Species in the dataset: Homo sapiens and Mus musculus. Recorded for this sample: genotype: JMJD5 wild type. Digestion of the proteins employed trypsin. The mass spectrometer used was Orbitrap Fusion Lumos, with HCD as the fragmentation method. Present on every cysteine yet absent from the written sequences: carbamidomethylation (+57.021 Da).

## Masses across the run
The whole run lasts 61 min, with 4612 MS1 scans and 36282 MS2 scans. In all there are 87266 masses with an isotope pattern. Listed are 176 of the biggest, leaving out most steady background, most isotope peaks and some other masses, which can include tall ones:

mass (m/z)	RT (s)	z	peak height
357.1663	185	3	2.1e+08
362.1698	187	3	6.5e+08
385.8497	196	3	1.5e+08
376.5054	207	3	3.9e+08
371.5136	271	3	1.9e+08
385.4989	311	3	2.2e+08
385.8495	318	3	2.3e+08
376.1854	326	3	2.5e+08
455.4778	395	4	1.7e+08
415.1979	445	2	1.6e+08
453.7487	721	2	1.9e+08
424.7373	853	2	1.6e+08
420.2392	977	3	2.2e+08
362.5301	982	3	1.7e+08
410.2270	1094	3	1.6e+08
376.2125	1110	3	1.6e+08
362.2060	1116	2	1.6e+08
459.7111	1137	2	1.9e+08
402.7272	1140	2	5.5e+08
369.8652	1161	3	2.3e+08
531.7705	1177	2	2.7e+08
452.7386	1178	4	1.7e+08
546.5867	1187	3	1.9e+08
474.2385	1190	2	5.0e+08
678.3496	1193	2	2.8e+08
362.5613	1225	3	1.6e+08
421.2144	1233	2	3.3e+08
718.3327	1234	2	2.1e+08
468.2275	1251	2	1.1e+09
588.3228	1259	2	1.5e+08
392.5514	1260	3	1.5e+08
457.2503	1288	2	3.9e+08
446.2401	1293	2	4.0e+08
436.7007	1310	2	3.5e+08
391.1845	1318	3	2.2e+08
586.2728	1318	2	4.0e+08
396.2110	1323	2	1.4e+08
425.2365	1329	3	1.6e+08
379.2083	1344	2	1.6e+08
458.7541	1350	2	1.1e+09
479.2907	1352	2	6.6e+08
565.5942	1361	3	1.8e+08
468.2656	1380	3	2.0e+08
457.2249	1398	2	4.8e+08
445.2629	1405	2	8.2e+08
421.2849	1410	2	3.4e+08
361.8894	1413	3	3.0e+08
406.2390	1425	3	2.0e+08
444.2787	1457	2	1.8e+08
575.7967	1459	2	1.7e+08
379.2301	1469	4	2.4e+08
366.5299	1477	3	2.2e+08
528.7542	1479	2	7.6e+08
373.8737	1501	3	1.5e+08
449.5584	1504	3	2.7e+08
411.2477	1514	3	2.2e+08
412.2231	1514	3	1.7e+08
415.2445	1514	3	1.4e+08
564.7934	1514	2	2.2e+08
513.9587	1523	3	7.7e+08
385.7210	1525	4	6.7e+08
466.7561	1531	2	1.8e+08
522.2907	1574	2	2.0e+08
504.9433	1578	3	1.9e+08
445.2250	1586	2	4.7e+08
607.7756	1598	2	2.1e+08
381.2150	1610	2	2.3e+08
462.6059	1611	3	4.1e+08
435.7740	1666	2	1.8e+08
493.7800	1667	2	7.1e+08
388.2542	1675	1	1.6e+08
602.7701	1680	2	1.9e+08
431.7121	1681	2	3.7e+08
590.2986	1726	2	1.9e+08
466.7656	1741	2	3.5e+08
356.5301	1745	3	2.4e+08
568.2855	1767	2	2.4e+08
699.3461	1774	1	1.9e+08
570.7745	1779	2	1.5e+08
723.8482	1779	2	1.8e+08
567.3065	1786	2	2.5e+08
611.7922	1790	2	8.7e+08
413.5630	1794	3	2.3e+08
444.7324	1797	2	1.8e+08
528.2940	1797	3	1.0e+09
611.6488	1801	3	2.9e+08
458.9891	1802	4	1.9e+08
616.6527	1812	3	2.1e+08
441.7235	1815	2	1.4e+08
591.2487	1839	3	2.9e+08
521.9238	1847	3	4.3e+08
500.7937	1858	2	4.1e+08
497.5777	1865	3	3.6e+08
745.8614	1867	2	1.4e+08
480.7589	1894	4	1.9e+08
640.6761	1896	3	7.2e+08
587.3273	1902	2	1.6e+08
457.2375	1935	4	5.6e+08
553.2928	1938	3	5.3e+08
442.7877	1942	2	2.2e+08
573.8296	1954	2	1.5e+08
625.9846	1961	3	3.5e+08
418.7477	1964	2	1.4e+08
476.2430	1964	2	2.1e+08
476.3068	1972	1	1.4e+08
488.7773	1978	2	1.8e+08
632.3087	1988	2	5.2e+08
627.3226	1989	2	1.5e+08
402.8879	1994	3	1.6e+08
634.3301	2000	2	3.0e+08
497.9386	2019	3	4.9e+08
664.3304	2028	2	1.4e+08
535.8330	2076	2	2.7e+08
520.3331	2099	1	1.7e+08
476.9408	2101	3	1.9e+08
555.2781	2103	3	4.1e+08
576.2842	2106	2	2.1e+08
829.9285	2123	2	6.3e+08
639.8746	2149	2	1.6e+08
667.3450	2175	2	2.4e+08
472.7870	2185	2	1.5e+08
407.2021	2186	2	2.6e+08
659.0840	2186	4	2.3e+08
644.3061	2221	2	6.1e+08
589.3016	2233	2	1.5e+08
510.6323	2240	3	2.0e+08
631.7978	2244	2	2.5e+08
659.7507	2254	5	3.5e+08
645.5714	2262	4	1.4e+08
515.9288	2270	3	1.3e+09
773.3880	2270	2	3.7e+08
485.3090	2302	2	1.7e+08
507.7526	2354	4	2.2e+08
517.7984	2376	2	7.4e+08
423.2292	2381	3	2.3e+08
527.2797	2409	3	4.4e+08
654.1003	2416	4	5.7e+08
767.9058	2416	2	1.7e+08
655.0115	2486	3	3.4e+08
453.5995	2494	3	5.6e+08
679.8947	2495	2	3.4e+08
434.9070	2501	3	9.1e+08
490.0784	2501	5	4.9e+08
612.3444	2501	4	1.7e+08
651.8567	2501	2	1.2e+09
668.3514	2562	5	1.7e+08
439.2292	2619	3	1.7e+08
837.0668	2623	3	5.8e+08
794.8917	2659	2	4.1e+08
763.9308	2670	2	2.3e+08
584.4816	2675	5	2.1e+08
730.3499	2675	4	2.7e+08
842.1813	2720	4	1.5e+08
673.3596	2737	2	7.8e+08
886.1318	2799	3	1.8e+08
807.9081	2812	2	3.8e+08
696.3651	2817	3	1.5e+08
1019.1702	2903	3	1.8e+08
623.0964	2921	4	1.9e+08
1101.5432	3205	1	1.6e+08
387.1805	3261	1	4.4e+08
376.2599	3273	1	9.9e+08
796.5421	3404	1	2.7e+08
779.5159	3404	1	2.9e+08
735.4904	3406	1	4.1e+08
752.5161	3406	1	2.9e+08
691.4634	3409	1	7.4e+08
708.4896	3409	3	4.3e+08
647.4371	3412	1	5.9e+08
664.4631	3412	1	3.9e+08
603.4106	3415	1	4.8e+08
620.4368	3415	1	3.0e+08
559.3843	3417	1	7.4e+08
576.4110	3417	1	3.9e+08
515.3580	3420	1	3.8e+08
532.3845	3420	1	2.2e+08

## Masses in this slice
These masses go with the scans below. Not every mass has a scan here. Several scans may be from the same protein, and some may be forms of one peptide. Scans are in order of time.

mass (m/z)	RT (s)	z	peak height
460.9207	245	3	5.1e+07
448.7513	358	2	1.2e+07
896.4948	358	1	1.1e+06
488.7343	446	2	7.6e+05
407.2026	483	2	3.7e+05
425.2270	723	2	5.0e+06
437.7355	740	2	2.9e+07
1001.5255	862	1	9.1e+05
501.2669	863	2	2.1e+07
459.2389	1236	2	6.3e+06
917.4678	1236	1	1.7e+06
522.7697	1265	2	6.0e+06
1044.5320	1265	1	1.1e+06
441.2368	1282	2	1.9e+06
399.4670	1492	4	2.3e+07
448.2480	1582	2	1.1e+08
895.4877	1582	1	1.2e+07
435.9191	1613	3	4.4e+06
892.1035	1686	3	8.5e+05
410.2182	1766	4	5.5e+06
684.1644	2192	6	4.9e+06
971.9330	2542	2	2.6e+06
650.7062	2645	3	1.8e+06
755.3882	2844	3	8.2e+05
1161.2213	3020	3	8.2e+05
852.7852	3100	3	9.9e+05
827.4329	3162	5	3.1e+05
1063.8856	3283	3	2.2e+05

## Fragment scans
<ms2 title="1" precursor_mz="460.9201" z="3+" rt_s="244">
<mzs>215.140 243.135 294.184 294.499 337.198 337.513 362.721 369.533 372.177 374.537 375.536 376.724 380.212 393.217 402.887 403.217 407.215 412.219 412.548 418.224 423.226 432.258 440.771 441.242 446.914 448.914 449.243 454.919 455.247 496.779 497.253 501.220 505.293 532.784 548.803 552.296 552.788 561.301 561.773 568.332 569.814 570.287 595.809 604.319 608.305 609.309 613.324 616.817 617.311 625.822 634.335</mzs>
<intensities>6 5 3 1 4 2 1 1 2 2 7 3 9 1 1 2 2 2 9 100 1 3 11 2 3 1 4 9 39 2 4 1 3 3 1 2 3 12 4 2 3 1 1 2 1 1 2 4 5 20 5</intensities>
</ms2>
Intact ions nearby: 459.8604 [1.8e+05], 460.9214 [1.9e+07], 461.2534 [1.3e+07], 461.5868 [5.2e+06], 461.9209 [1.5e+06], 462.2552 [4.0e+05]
Labelled peaks: nothing assigned
Suggested sequence: no reliable match

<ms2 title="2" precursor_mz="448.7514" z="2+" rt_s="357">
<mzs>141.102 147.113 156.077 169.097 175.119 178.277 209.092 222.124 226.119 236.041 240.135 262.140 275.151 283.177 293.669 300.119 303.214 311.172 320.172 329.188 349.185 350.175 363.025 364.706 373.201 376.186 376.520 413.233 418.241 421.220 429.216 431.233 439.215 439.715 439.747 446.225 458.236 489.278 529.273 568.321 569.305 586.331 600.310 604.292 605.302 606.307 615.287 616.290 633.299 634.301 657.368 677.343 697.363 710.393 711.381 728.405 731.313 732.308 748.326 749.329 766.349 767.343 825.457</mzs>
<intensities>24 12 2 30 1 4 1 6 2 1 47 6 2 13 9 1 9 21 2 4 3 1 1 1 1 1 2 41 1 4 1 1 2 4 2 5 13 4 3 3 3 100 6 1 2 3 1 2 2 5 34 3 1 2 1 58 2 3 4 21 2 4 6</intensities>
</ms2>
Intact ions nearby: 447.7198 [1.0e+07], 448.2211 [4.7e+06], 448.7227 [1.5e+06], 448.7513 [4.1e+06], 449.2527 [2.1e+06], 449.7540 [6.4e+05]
Labelled peaks: y1+ (147.113) | y2+ (303.214) | y3+ (418.241) | y4+ (489.278) | y5+ (586.331) | y5++ (293.669) | y6+ (657.368) | y6++ (329.188) | y7+ (728.405) | y7++ (364.706) | y8+ (825.457) | y8++ (413.233) | b2+ (169.097) | b3+ (240.135) | b4+ (311.172) | y5-H2O+ (568.321) | y5-NH3+ (569.305) | y7-H2O+ (710.393) | y7-NH3+ (711.381) | b3-H2O+ (222.124) | a2+ (141.102) | a4+ (283.177) | precursor-H2O++ (439.747)
Suggested sequence: APAAPADRK
Chance of being right: 0.99
Protein: Zinc finger CCCH domain-containing protein 18 (ZC3H18, Q86VM9)

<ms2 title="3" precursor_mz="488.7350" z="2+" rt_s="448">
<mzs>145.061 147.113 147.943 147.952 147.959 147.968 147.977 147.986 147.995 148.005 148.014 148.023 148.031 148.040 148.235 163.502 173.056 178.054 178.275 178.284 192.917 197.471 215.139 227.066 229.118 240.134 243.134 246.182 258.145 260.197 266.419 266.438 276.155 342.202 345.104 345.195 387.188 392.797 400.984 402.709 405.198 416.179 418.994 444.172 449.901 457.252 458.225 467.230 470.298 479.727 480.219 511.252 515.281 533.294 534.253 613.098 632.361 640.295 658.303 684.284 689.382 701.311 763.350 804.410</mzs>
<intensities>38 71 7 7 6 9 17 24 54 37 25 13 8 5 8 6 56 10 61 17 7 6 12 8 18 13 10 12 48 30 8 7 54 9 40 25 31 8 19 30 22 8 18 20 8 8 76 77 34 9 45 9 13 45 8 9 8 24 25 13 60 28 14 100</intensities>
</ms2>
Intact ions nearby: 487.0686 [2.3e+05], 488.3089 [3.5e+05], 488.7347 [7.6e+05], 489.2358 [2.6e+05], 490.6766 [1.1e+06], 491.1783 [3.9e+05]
Labelled peaks: y1+ (147.113) | y2+ (276.155) | y3+ (405.198) | y4+ (533.294) | y5+ (632.361) | y6+ (689.382) | y6++ (345.195) | y7+ (804.410) | y7++ (402.709) | b1+ (173.056) | b3+ (345.104) | b4+ (444.172) | b6+ (701.311) | y2-H2O+ (258.145) | y3-H2O+ (387.188) | y4-H2O+ (515.281) | b6-NH3+ (684.284) | a1+ (145.061) | a4+ (416.179) | precursor-H2O++ (479.727) | precursor-NH3++ (480.219)
Suggested sequence: [Carbamyl]-EDGVKEEK
Chance of being right: 0.90
Protein: Zinc finger CCCH domain-containing protein 18 (ZC3H18, Q86VM9)

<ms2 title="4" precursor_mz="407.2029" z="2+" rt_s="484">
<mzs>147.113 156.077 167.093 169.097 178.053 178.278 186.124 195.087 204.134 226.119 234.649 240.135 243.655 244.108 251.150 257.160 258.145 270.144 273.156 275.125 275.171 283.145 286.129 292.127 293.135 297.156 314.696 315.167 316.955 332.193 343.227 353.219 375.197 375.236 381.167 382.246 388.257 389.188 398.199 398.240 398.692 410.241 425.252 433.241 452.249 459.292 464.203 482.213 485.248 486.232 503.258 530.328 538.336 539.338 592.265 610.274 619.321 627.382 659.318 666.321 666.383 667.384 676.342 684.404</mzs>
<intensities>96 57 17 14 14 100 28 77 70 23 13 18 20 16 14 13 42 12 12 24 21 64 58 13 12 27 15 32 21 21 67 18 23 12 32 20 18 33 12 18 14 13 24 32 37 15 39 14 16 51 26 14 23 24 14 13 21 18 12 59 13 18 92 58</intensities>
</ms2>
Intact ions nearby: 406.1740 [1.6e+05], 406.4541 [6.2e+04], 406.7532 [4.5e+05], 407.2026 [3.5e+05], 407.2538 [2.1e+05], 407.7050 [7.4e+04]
Labelled peaks: y1+ (147.113) | y2+ (204.134) | y3+ (332.193) | y4+ (433.241) | y5+ (619.321) | y6+ (676.342) | b2+ (195.087) | b3+ (381.167) | b4+ (482.213) | b5+ (610.274) | y3-NH3+ (315.167) | y6-NH3+ (659.318) | b4-H2O+ (464.203) | b5-H2O+ (592.265) | a2+ (167.093) | precursor-H2O++ (398.199) | precursor-NH3++ (398.692)
Suggested sequence: HGWTQGK
Chance of being right: 0.99
Protein: G patch domain-containing protein 4 (GPATCH4, Q5T3I0)
Probably co-isolated: KGPAAIQK, 2+, precursor 406.75. Ions: b2+ (186.124) | y2+ (275.171) | y3+ (388.257) | b5+ (425.252) | y4+ (459.292) | y5+ (530.328) | b6+ (538.336) | y6+ (627.382) | y7+ (684.404)

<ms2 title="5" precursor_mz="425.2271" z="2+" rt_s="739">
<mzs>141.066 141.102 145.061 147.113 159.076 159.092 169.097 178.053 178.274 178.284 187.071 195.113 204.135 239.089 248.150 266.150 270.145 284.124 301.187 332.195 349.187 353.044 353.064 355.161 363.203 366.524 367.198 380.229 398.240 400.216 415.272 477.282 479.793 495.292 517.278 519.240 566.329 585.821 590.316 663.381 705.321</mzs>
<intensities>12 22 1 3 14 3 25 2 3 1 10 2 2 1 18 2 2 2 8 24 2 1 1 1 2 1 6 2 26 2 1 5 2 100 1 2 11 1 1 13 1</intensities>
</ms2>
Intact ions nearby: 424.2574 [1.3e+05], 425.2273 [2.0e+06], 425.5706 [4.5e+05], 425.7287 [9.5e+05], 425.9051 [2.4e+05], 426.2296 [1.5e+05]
Labelled peaks: y1+ (147.113) | y2+ (204.135) | y3+ (301.187) | y4+ (398.240) | y5+ (495.292) | y5++ (248.150) | y6+ (566.329) | y7+ (663.381) | y7++ (332.195) | b2+ (187.071) | b3+ (284.124) | b4+ (355.161) | y4-H2O+ (380.229) | a2+ (159.076) | int. PA-CO (141.102) | int. PA (169.097) | int. PP (195.113) | int. PAP (266.150) | int. PPPG (349.187) | int. PAPP (363.203) | int. PAPPPG (517.278)
Suggested sequence: GEPAPPPGK
Chance of being right: 0.99
Protein: Zinc finger CCCH domain-containing protein 18 (ZC3H18, Q86VM9)

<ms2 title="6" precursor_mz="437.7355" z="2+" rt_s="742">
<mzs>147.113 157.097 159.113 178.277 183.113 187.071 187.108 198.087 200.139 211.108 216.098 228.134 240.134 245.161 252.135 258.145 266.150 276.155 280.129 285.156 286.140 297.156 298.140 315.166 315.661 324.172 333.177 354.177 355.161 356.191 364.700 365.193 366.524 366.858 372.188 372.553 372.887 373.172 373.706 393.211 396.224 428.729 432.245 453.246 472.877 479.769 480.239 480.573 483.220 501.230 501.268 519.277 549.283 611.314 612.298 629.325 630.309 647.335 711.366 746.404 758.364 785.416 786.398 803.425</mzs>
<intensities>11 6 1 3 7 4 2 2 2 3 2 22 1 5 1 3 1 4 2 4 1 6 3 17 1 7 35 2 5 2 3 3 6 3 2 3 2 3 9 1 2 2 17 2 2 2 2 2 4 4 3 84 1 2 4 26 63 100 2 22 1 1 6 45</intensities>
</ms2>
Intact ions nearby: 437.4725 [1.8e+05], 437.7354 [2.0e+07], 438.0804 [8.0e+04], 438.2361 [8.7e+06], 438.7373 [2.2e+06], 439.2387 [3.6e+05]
Labelled peaks: y1+ (147.113) | y2+ (276.155) | y3+ (333.177) | y4+ (432.245) | y5+ (519.277) | y6+ (647.335) | y6++ (324.172) | y7+ (746.404) | y7++ (373.706) | y8+ (803.425) | b3+ (228.134) | b4+ (356.191) | y2-H2O+ (258.145) | y3-H2O+ (315.166) | y5-H2O+ (501.268) | y6-H2O+ (629.325) | y6-NH3+ (630.309) | y6-NH3++ (315.661) | y7-H2O++ (364.700) | y7-NH3++ (365.193) | y8-H2O+ (785.416) | y8-NH3+ (786.398) | y8-H2O++ (393.211) | a3+ (200.139) | precursor-H2O++ (428.729) | int. GV (157.097) | int. SV-CO (159.113) | int. GE (187.071) | int. SV (187.108) | int. QS-H2O (198.087) | int. QS (216.098) | int. GVQ (285.156) | int. VGE (286.140) | int. GVQS (372.188) | int. SVGE (373.172)
Suggested sequence: AGVQSVGEK
Chance of being right: 0.99
Protein: Zinc finger CCCH domain-containing protein 18 (ZC3H18, Q86VM9)

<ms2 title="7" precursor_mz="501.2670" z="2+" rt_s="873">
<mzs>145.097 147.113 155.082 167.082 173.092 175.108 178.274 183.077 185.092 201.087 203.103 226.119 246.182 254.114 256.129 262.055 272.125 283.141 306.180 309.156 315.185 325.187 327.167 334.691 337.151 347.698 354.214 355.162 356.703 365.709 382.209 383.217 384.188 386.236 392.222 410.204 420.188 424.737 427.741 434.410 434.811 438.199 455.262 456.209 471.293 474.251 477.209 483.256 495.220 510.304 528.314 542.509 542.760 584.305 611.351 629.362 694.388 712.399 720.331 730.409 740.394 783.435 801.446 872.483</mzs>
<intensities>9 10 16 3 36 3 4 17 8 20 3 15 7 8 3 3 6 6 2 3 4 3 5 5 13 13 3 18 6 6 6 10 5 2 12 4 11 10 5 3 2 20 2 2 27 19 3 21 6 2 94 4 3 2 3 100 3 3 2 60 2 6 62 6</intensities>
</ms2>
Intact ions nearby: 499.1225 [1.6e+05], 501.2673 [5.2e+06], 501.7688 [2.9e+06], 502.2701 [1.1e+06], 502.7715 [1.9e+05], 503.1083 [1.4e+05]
Labelled peaks: y1+ (147.113) | y2+ (246.182) | y4+ (471.293) | y5+ (528.314) | y6+ (629.362) | y6++ (315.185) | y7+ (730.409) | y7++ (365.709) | y8+ (801.446) | y9+ (872.483) | b2+ (201.087) | b3+ (272.125) | y6-H2O+ (611.351) | y6-H2O++ (306.180) | y7-H2O+ (712.399) | y7-H2O++ (356.703) | y8-H2O+ (783.435) | y8-H2O++ (392.222) | y9-H2O++ (427.741) | b2-H2O+ (183.077) | b3-H2O+ (254.114) | b4-H2O+ (355.162) | b5-H2O+ (456.209) | a2+ (173.092) | int. GP (155.082) | int. TT-CO (175.108) | int. TT-H2O (185.092) | int. TT (203.103) | int. PQ (226.119) | int. TGP (256.129) | int. GPQ (283.141) | int. PQV (325.187) | int. GPQV (382.209) | int. TGPQ (384.188)
Suggested sequence: EAATTGPQVK
Chance of being right: 0.99
Protein: Zinc finger CCCH domain-containing protein 18 (ZC3H18, Q86VM9)

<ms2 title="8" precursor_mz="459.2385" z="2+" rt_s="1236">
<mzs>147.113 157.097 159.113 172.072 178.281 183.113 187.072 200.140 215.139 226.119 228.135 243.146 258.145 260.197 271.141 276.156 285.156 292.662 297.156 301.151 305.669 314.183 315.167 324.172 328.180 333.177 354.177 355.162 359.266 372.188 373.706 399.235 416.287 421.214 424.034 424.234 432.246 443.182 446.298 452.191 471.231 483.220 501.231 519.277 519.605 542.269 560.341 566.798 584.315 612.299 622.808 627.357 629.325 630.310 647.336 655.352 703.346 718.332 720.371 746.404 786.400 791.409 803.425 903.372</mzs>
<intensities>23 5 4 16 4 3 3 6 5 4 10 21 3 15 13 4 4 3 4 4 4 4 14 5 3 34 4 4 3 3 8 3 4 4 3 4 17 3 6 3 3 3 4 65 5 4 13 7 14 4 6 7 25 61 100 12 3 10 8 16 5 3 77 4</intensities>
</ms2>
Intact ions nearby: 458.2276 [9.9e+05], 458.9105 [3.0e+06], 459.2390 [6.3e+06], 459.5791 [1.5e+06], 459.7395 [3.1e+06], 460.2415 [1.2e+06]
Relative to scan 6, this peptide measures about 43.01 Da heavier. Shared peaks include scan 6's y3+, y4+, y5+, y6+, y6++, y7+, y7++ and y8+. Shifted by that mass: that scan's b3+ to 271.141.
Labelled peaks: y1+ (147.113) | y2+ (276.156) | y3+ (333.177) | y4+ (432.246) | y5+ (519.277) | y6+ (647.336) | y6++ (324.172) | y7+ (746.404) | y7++ (373.706) | y8+ (803.425) | b2+ (172.072) | b3+ (271.141) | y2-H2O+ (258.145) | y3-H2O+ (315.167) | y6-H2O+ (629.325) | y6-NH3+ (630.310) | y8-NH3+ (786.400) | a3+ (243.146) | int. GV (157.097) | int. GE (187.072) | int. VQ-CO (200.140) | int. VQ (228.135) | int. GVQ (285.156) | int. GVQS (372.188)
Suggested sequence: [Carbamyl]-AGVQSVGEK
Chance of being right: 0.85
Protein: Zinc finger CCCH domain-containing protein 18 (ZC3H18, Q86VM9)

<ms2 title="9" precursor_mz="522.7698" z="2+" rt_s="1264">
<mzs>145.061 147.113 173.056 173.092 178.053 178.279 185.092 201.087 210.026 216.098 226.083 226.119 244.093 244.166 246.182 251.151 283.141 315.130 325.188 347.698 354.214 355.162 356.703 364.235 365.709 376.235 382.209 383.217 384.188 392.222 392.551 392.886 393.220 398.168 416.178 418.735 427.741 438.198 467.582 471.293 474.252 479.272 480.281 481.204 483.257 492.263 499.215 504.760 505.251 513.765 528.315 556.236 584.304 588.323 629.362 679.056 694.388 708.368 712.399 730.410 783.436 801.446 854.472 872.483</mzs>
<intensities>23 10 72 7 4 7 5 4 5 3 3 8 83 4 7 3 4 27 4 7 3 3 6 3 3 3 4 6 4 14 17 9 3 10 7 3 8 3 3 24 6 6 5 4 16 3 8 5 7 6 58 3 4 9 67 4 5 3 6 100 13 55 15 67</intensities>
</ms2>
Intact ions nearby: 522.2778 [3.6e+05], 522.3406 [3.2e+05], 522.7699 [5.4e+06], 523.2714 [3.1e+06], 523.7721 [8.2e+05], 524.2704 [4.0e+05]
Relative to scan 7, this peptide measures about 43.01 Da heavier. Shared peaks include scan 7's y2+, y4+, y5+, y6+, y7+, y7++, y8+ and y9+. Shifted by that mass: scan 7's b2+ to 244.093, b3+ to 315.130.
Labelled peaks: y1+ (147.113) | y2+ (246.182) | y4+ (471.293) | y5+ (528.315) | y6+ (629.362) | y7+ (730.410) | y7++ (365.709) | y8+ (801.446) | y9+ (872.483) | b1+ (173.056) | b2+ (244.093) | b3+ (315.130) | b4+ (416.178) | y7-H2O+ (712.399) | y7-H2O++ (356.703) | y8-H2O+ (783.436) | y8-H2O++ (392.222) | y9-H2O+ (854.472) | y9-H2O++ (427.741) | b2-H2O+ (226.083) | b4-H2O+ (398.168) | b5-H2O+ (499.215) | b6-H2O+ (556.236) | a1+ (145.061) | a2+ (216.098) | precursor-H2O++ (513.765) | int. AT (173.092) | int. PQ (226.119) | int. GPQ (283.141) | int. PQV (325.188) | int. GPQV (382.209) | int. TGPQ (384.188)
Suggested sequence: [Carbamyl]-EAATTGPQVK
Chance of being right: 0.90
Protein: Zinc finger CCCH domain-containing protein 18 (ZC3H18, Q86VM9)

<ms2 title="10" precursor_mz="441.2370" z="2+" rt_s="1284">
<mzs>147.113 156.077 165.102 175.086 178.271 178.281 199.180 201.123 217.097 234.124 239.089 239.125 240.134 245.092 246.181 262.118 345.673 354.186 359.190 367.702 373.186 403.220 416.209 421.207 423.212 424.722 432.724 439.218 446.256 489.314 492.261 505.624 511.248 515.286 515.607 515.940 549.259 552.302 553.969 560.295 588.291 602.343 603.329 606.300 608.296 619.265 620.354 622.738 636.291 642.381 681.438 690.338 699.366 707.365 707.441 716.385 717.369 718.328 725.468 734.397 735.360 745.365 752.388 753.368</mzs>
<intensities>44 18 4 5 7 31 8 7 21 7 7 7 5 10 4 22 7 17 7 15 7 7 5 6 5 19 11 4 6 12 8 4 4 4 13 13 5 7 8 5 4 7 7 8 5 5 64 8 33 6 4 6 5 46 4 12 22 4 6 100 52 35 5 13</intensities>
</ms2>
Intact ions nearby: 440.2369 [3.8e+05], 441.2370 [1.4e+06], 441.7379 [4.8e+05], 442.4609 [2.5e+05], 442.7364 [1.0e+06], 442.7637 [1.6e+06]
Labelled peaks: y1+ (147.113) | y2+ (246.181) | y4+ (489.314) | y5+ (620.354) | y6+ (734.397) | y6++ (367.702) | b2+ (262.118) | b4+ (549.259) | b5+ (636.291) | b6+ (735.360) | y5-H2O+ (602.343) | y5-NH3+ (603.329) | y6-H2O+ (716.385) | y6-NH3+ (717.369) | y6-NH3++ (359.190) | b2-NH3+ (245.092) | b5-NH3+ (619.265) | b6-NH3+ (718.328) | a2+ (234.124) | a5+ (608.296) | a6+ (707.365) | precursor-NH3++ (432.724)
Suggested sequence: FNMRSVK
Chance of being right: 0.99
Protein: Probable ATP-dependent RNA helicase DDX46 (DDX46, Q7L014)

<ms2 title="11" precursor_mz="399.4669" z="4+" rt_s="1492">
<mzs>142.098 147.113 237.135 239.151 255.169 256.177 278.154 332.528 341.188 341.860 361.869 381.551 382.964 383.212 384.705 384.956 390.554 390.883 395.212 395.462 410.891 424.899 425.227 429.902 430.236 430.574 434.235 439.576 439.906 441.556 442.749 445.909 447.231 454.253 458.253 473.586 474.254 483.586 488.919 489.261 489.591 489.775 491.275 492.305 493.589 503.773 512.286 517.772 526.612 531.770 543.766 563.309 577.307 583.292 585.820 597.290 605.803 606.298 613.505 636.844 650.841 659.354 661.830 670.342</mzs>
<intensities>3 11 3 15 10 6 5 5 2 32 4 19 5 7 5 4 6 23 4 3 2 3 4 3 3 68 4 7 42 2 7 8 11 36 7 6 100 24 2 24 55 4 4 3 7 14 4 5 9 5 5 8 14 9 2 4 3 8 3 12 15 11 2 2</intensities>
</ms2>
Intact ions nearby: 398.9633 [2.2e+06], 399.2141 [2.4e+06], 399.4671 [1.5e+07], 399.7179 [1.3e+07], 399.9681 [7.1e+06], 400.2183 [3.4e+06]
Labelled peaks: y1+ (147.113) | y2+ (278.154) | y3+ (425.227) | y8++ (543.766) | y10++ (670.342) | y10+++ (447.231) | b2+ (256.177) | b4++ (255.169) | b7++ (434.235) | b8++ (512.286) | b8+++ (341.860) | b9++ (585.820) | b9+++ (390.883) | b10++ (659.354) | b10+++ (439.906) | b11+++ (483.586) | y10-NH3++ (661.830) | b2-NH3+ (239.151) | b4-NH3+ (492.305) | b8-NH3++ (503.773) | b9-NH3++ (577.307) | b10-NH3++ (650.841) | precursor-NH3++++ (395.212) | precursor-NH3++++ 13C (395.462)
Suggested sequence: VRPRPTCRFFMK
Chance of being right: 0.99
Protein: Zinc finger CCCH domain-containing protein 18 (ZC3H18, Q86VM9)

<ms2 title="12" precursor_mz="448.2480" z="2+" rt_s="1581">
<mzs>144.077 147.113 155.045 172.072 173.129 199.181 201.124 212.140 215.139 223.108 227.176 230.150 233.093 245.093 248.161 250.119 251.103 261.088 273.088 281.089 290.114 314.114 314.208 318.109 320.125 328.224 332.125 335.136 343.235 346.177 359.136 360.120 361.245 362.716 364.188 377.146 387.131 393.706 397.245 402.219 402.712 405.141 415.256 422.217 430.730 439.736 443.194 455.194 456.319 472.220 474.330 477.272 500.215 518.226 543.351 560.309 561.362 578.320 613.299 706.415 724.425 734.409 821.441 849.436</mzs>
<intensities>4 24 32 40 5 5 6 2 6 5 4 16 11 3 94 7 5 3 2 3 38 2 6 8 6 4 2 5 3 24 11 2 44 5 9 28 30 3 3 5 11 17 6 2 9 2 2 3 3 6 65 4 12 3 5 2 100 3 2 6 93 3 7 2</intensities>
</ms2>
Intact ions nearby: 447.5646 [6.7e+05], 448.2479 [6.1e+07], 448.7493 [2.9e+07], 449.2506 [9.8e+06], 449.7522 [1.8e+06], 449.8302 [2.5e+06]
Labelled peaks: y1+ (147.113) | y2+ (248.161) | y3+ (361.245) | y4+ (474.330) | y5+ (561.362) | y6+ (724.425) | y6++ (362.716) | b2+ (172.072) | b3+ (335.136) | y2-H2O+ (230.150) | y3-H2O+ (343.235) | y4-H2O+ (456.319) | y5-H2O+ (543.351) | y6-H2O+ (706.415) | y7-NH3+ (821.441) | b2-NH3+ (155.045) | b3-NH3+ (318.109) | b4-NH3+ (405.141) | b5-NH3+ (518.226) | a2+ (144.077) | precursor-NH3++ (439.736) | int. SL-CO (173.129) | int. LI-CO (199.181) | int. SL (201.124) | int. IT (215.139) | int. YS-CO (223.108) | int. LI (227.176) | int. YS-H2O (233.093) | int. YS (251.103) | int. SLI (314.208) | int. LIT (328.224) | int. YSL-H2O (346.177) | int. YSL (364.188) | int. SLIT (415.256) | int. YSLI (477.272)
Suggested sequence: GNYSLITK
Chance of being right: 0.99
Protein: Zinc finger CCCH domain-containing protein 18 (ZC3H18, Q86VM9)

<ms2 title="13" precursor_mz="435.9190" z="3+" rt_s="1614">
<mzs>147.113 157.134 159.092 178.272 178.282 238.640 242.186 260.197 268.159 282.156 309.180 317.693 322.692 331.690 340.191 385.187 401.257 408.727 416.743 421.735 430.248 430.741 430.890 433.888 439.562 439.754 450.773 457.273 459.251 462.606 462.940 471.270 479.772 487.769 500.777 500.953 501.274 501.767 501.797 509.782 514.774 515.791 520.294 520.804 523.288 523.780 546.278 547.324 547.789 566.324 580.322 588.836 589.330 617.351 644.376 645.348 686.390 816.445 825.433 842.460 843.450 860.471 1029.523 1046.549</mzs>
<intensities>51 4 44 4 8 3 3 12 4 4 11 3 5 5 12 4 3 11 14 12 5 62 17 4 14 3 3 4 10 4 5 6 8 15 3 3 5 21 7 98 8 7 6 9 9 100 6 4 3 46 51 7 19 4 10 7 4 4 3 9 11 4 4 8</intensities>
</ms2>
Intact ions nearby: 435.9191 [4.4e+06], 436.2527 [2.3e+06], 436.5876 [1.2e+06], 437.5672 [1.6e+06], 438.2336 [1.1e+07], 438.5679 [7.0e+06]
Labelled peaks: y1+ (147.113) | y2+ (260.197) | y10++ (589.330) | b2+ (242.186) | b8++ (459.251) | b9+ (1046.549) | b9++ (523.780) | b10++ (580.322) | b7-NH3+ (843.450) | b9-NH3+ (1029.523) | b9-H2O++ (514.774) | precursor-NH3+++ (430.248)
Suggested sequence: KLNYLDIGEIK
Chance of being right: 0.35
Protein: Doublecortin domain-containing protein 2 (DCDC2, Q9UHG0), if the peptide is right

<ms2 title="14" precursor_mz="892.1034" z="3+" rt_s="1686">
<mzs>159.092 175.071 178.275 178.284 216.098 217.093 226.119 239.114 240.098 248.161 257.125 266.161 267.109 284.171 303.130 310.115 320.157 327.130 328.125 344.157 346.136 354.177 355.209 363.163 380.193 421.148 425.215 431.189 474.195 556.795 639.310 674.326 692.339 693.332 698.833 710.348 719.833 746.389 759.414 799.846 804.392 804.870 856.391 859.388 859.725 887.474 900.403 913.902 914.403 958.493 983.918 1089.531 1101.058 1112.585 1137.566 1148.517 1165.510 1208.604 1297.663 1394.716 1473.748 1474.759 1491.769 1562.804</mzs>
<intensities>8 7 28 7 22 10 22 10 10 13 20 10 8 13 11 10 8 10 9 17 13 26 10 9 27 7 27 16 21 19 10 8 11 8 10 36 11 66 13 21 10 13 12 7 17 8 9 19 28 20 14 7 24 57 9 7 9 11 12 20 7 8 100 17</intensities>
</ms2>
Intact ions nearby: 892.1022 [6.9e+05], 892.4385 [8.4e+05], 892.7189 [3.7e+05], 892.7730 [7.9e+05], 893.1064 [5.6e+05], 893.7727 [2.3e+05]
Labelled peaks: y2+ (284.171) | y3+ (355.209) | y7+ (759.414) | y8+ (887.474) | y10+ (1112.585) | y10++ (556.795) | y12+ (1297.663) | y13+ (1394.716) | y14+ (1491.769) | y14++ (746.389) | y15+ (1562.804) | y18++ (958.493) | y21++ (1101.058) | b3+ (346.136) | b4+ (474.195) | y2-H2O+ (266.161) | y14-H2O+ (1473.748) | b3-H2O+ (328.125) | int. SQ (216.098) | int. QP (226.119) | int. QQ (257.125) | int. SQQ (344.157) | int. QQP (354.177) | int. PPGQ (380.193) | int. PQQA (425.215) | int. PSTPQQ (639.310) | y14-H2O+ 13C (1474.759)
Suggested sequence: [Carbamyl]-SSQQPSTPQQAPPGQPQQGTFVAHK
Chance of being right: 0.70
Protein: Zinc finger CCCH domain-containing protein 18 (ZC3H18, Q86VM9), if the peptide is right

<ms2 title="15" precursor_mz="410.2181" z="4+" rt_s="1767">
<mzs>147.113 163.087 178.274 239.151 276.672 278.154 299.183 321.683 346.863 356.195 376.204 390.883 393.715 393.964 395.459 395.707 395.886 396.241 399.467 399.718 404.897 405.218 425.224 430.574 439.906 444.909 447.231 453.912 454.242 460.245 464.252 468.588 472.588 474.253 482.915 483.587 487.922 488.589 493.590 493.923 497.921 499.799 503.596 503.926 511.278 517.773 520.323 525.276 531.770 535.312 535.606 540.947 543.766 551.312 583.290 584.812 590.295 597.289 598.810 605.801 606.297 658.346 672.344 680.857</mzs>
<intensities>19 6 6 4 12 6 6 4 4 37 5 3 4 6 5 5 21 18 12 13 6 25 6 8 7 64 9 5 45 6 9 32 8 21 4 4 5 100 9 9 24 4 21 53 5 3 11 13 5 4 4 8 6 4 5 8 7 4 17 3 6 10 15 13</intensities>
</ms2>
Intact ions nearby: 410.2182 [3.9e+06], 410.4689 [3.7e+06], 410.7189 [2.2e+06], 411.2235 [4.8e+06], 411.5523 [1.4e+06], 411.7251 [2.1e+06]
Against scan 11, the neutral mass is about 43.00 Da heavier. Recurring here: that scan's y1+, y2+, y3+, y8++ and y10+++. Moved by the same mass, divided by the ion's charge: scan 11's b2+ to 299.183, b4++ to 276.672, b8+++ to 356.195, b9+++ to 405.218, b10++ to 680.857.
Labelled peaks: y1+ (147.113) | y2+ (278.154) | y3+ (425.224) | y8++ (543.766) | y10+++ (447.231) | b2+ (299.183) | b4++ (276.672) | b8+++ (356.195) | b9+++ (405.218) | b10++ (680.857) | b10+++ (454.242) | b11+++ (497.921) | b4-NH3+ (535.312) | b8-NH3++ (525.276) | b9-NH3++ (598.810) | b10-NH3++ (672.344)
Suggested sequence: [Carbamyl]-VRPRPTCRFFMK
Chance of being right: 0.75
Protein: Zinc finger CCCH domain-containing protein 18 (ZC3H18, Q86VM9), if the peptide is right

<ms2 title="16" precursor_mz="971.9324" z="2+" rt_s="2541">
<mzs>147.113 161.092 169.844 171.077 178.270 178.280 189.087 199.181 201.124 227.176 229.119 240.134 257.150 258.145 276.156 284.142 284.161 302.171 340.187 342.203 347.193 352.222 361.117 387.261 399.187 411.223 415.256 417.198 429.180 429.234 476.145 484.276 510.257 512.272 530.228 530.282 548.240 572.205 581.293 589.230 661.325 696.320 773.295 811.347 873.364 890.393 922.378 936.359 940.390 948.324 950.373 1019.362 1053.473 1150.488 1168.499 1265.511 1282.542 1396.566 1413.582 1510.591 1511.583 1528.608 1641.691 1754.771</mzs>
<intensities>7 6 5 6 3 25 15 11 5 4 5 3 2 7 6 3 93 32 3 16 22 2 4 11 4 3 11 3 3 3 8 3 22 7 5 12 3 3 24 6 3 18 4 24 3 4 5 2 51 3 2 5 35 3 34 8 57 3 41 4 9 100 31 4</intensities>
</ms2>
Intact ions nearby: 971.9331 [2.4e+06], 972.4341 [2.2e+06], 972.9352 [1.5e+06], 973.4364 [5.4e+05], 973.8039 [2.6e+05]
Labelled peaks: y1+ (147.113) | y2+ (276.156) | y3+ (347.193) | y4+ (510.257) | y5+ (581.293) | y6+ (696.320) | y7+ (811.347) | y8+ (940.390) | y9+ (1053.473) | y10+ (1168.499) | y11+ (1282.542) | y12+ (1413.582) | y13+ (1528.608) | y14+ (1641.691) | y15+ (1754.771) | b2+ (189.087) | b3+ (302.171) | b4+ (415.256) | b5+ (530.282) | b6+ (661.325) | b8+ (890.393) | y2-H2O+ (258.145) | y8-H2O+ (922.378) | y10-H2O+ (1150.488) | y11-NH3+ (1265.511) | y12-NH3+ (1396.566) | y13-H2O+ (1510.591) | y13-NH3+ (1511.583) | b2-H2O+ (171.077) | b3-H2O+ (284.161) | b5-H2O+ (512.272) | b8-NH3+ (873.364) | a2+ (161.092) | a4+ (387.261) | int. LI-CO (199.181) | int. SL (201.124) | int. LI (227.176) | int. ID (229.119) | int. LID (342.203) | int. DMN (361.117) | int. SLID (429.234) | int. DMND (476.145)
Suggested sequence: TSLIDMNDIEDDAYAEK
Chance of being right: 0.99
Protein: F-box/LRR-repeat protein 4 (FBXL4, Q9UKA2)

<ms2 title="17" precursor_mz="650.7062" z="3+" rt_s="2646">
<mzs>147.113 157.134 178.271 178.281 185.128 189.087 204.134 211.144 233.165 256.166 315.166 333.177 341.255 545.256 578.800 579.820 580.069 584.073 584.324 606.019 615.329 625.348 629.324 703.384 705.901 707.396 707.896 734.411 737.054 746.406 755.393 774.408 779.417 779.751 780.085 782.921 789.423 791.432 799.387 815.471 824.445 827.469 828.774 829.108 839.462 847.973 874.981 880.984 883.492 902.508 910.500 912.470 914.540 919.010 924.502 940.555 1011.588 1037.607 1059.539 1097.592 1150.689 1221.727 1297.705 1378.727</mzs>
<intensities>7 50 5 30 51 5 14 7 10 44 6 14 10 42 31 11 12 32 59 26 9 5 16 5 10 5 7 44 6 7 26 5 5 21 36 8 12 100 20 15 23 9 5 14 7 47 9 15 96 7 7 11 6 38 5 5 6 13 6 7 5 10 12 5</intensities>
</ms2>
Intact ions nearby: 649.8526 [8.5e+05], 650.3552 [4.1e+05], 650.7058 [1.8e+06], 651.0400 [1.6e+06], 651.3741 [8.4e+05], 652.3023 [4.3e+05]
Labelled peaks: y1+ (147.113) | y2+ (204.134) | y3+ (333.177) | y5+ (545.256) | y7+ (755.393) | y10+ (1097.592) | y12+ (1297.705) | y13++ (705.901) | y14++ (734.411) | y15++ (791.432) | y16++ (847.973) | y17++ (883.492) | y18++ (919.010) | b2+ (185.128) | b3+ (256.166) | b18++ (902.508) | y3-H2O+ (315.166) | y15-NH3++ (782.921) | y16-NH3++ (839.462) | y17-NH3++ (874.981) | y18-NH3++ (910.500) | a2+ (157.134) | int. PL (211.144)
Suggested sequence: LAALNGLSLSRVPLPDEGK
Chance of being right: 0.99
Protein: Tyrosine-protein phosphatase non-receptor type 21 (PTPN21, Q16825)

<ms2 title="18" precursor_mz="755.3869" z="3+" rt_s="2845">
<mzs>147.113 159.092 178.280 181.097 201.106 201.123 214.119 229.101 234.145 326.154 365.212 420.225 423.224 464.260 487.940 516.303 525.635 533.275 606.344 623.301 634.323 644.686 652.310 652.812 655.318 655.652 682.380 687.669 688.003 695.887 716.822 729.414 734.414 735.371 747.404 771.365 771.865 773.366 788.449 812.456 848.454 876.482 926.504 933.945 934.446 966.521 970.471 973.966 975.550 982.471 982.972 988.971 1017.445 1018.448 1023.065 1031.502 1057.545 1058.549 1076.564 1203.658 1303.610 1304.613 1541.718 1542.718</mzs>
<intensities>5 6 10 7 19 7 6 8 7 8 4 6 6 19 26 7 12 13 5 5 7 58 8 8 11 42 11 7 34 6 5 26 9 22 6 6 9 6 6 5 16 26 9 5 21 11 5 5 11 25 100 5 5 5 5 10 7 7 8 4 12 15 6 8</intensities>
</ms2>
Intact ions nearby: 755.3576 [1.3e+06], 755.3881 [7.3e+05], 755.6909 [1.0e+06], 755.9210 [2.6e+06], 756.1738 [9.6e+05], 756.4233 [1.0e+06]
Labelled peaks: y1+ (147.113) | y5+ (533.275) | y6+ (634.323) | y7+ (735.371) | y8+ (848.454) | y10+ (1076.564) | b2+ (201.123) | b7+ (812.456) | b8+ (926.504) | b9+ (1057.545) | b11+ (1303.610) | b11++ (652.310) | y10-H2O+ (1058.549) | b11++ 13C (652.812) | b11+ 13C (1304.613)
Suggested sequence: VTLNRDINMMDILTTPSMAK
Chance of being right: 0.99
Protein: Serine/threonine-protein kinase greatwall (MASTL, Q96GX5)

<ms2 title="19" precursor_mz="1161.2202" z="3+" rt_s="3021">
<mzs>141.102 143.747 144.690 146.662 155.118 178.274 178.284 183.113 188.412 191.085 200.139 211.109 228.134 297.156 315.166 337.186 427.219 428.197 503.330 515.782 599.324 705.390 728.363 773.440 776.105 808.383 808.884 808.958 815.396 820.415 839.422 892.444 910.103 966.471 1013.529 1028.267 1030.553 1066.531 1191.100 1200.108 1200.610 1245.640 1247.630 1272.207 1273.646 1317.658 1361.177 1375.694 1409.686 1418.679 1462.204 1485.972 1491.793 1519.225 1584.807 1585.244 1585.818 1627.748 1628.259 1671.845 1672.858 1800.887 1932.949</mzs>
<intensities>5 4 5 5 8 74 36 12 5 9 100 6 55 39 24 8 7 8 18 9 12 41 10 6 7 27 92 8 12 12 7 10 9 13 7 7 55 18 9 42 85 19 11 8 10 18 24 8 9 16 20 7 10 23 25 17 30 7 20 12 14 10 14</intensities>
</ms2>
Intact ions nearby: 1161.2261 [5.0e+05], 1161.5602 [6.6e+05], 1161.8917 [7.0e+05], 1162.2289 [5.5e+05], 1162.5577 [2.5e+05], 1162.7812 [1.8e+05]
Labelled peaks: y4+ (503.330) | y6+ (705.390) | y7+ (820.415) | y9+ (1030.553) | y9++ (515.782) | y11+ (1245.640) | y14+ (1584.807) | y15+ (1671.845) | y16+ (1800.887) | y17++ (966.471) | y19++ (1066.531) | y22++ (1200.108) | y23++ (1273.646) | y30++ (1627.748) | b2+ (228.134) | b3+ (315.166) | y9-NH3+ (1013.529) | y16-NH3++ (892.444) | y22-H2O++ (1191.100) | y26-NH3++ (1409.686) | b2-NH3+ (211.109) | b3-H2O+ (297.156) | b4-H2O+ (428.197) | a2+ (200.139) | int. ESPL (427.219) | int. PGISIM (599.324) | y22++ 13C (1200.610) | y14+ 13C (1585.818) | y30++ 13C (1628.259) | y15+ 13C (1672.858)
Suggested sequence: NISMNSDSSFPGISIMESPLESQPLDSDRSIK
Chance of being right: 0.90
Protein: Serine/threonine-protein kinase greatwall (MASTL, Q96GX5)

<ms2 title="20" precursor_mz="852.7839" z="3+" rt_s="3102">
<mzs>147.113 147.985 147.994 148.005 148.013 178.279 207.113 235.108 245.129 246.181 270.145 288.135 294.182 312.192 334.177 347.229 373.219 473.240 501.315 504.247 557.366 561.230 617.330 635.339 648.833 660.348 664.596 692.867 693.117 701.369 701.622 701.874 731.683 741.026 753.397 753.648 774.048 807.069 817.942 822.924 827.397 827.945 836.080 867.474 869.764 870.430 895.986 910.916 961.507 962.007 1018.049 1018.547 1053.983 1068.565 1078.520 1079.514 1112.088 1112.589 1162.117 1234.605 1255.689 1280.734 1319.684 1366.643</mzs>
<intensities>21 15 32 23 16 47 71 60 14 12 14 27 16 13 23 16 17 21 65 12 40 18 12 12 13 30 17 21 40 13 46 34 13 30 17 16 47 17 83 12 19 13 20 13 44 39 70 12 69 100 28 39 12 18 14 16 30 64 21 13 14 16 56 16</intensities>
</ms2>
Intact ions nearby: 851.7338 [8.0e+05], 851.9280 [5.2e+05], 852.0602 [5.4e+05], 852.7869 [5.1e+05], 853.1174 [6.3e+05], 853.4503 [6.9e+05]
Labelled peaks: y1+ (147.113) | y2+ (246.181) | y3+ (347.229) | y5+ (557.366) | y15++ (817.942) | y16++ (867.474) | y17++ (895.986) | y18++ (961.507) | y19++ (1018.049) | y20++ (1068.565) | y21++ (1112.088) | b2+ (235.108) | b3+ (334.177) | b6+ (635.339) | b5-H2O+ (504.247) | b6-H2O+ (617.330) | a2+ (207.113) | int. MGV (288.135) | int. TPL-H2O (294.182) | int. TPL (312.192) | y18++ 13C (962.007) | y19++ 13C (1018.547) | y21++ 13C (1112.589)
Suggested sequence: AYVSTLMGVPGRTMGVMFTPLTVK
Chance of being right: 0.99
Protein: Eukaryotic translation initiation factor 3 subunit F (EIF3F, O00303)

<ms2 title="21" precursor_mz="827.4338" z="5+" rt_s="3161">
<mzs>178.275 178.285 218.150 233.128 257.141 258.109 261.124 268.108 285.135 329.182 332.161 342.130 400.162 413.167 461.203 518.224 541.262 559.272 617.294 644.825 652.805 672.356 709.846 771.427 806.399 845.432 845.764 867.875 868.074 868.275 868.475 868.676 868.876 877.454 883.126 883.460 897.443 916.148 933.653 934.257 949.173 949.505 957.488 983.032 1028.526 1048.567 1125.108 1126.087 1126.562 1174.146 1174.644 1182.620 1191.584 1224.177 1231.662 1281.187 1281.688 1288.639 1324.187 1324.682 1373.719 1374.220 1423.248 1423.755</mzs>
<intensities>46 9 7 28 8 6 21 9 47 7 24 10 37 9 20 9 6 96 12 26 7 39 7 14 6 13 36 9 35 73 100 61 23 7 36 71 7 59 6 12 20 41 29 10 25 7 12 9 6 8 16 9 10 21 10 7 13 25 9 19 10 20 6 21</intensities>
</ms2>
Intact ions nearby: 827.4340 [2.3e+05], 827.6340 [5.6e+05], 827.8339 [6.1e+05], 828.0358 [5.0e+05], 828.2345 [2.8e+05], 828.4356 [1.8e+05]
Labelled peaks: y2+ (218.150) | y5+ (559.272) | y6+ (672.356) | y7+ (771.427) | y9+ (957.488) | y10+ (1028.526) | y11+ (1191.584) | y12+ (1288.639) | y12++ (644.825) | y33+++ (1174.644) | b2+ (285.135) | b3+ (400.162) | b12++ (652.805) | b23+++ (845.432) | b24++ (1324.187) | b24+++ (883.126) | b25++ (1373.719) | b25+++ (916.148) | b26++ (1423.248) | b26+++ (949.173) | y3-H2O+ (329.182) | y5-H2O+ (541.262) | a2+ (257.141) | int. AEG (258.109) | int. PYA (332.161) | int. PDE (342.130) | int. PDEA (413.167) | int. PYAE (461.203) | int. PYAEG (518.224) | int. PYAEGV (617.294) | b23+++ 13C (845.764) | b24+++ 13C (883.460) | b26+++ 13C (949.505) | b24++ 13C (1324.682) | b25++ 13C (1374.220)
Suggested sequence: FHDPDSAVVAQHLTNTVFVDRALIVVPYAEGVIPDEAK
Chance of being right: 0.90
Protein: Serine/arginine-rich splicing factor 11 (SRSF11, Q05519)

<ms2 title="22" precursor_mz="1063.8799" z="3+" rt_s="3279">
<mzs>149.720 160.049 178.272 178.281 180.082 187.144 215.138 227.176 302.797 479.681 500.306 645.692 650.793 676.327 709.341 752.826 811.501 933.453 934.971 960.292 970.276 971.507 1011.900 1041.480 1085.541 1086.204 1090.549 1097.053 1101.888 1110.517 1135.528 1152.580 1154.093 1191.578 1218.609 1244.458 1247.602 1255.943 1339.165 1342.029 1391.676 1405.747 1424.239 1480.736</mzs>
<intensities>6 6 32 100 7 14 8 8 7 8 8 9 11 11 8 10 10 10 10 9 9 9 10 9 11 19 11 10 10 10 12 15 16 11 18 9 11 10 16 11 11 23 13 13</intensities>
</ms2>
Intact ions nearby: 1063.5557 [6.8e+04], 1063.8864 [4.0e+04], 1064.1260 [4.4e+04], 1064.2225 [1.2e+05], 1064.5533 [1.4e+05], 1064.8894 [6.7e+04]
Labelled peaks: y6+ (676.327) | y11+ (1247.602) | y20++ (1097.053) | y24++ (1339.165) | y26++ (1424.239) | b2+ (215.138) | a2+ (187.144)
Suggested sequence: TLQGLEIELQ[Deamidated]SQLSMKAALEDTLAETEAR
Chance of being right: 0.25
Alternative assignments: TLQGLEIELQSQ[Deamidated]LSMKAALEDTLAETEAR (confidence 0.25)
Protein: Keratin, type I cytoskeletal 19 (KRT19, P08727) (or a close relative), if the peptide is right

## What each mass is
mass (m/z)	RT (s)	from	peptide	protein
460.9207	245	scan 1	unlabelled	-
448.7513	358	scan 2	APAAPADRK	ZC3H18
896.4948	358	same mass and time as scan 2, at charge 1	APAAPADRK	ZC3H18
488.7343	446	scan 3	[Carbamyl]-EDGVKEEK	ZC3H18
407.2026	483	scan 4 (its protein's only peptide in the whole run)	HGWTQGK	GPATCH4 (rests on one peptide)
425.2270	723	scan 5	GEPAPPPGK	ZC3H18
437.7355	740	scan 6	AGVQSVGEK	ZC3H18
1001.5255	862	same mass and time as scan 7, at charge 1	EAATTGPQVK	ZC3H18
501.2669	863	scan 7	EAATTGPQVK	ZC3H18
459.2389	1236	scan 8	[Carbamyl]-AGVQSVGEK	ZC3H18
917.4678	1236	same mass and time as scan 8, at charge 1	[Carbamyl]-AGVQSVGEK	ZC3H18
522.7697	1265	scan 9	[Carbamyl]-EAATTGPQVK	ZC3H18
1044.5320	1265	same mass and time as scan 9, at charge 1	[Carbamyl]-EAATTGPQVK	ZC3H18
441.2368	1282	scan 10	FNMRSVK	DDX46
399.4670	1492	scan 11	VRPRPTCRFFMK	ZC3H18
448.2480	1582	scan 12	GNYSLITK	ZC3H18
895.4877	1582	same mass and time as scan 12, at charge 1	GNYSLITK	ZC3H18
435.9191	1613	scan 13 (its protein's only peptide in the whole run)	KLNYLDIGEIK (only a guess)	DCDC2, if the peptide is right (rests on one peptide)
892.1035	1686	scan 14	[Carbamyl]-SSQQPSTPQQAPPGQPQQGTFVAHK (uncertain)	ZC3H18, if the peptide is right
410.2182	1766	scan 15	[Carbamyl]-VRPRPTCRFFMK (uncertain)	ZC3H18, if the peptide is right
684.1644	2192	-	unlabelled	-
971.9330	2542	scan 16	TSLIDMNDIEDDAYAEK	FBXL4
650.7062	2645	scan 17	LAALNGLSLSRVPLPDEGK	PTPN21
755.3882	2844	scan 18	VTLNRDINMMDILTTPSMAK	MASTL
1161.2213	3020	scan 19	NISMNSDSSFPGISIMESPLESQPLDSDRSIK	MASTL
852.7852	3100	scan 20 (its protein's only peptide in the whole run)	AYVSTLMGVPGRTMGVMFTPLTVK	EIF3F (rests on one peptide)
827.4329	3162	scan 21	FHDPDSAVVAQHLTNTVFVDRALIVVPYAEGVIPDEAK	SRSF11
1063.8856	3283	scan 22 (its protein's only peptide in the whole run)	TLQGLEIELQ[Deamidated]SQLSMKAALEDTLAETEAR (only a guess)	KRT19 (or a close relative), if the peptide is right (rests on one peptide)

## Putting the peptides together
- Scans 2, 3, 5, 6, 7, 8, 9, 11 and 12: 7 peptides of Zinc finger CCCH domain-containing protein 18 (ZC3H18, Q86VM9). These scans cover residues 169-177, 218-229, 249-256, 501-510, 623-631, 762-769 and 881-889 of its 953 residues. Scans 14 and 15 may belong here too.
- Scans 18 and 19: 2 peptides of Serine/threonine-protein kinase greatwall (MASTL, Q96GX5). These scans cover residues 180-199 and 564-595 of its 879 residues.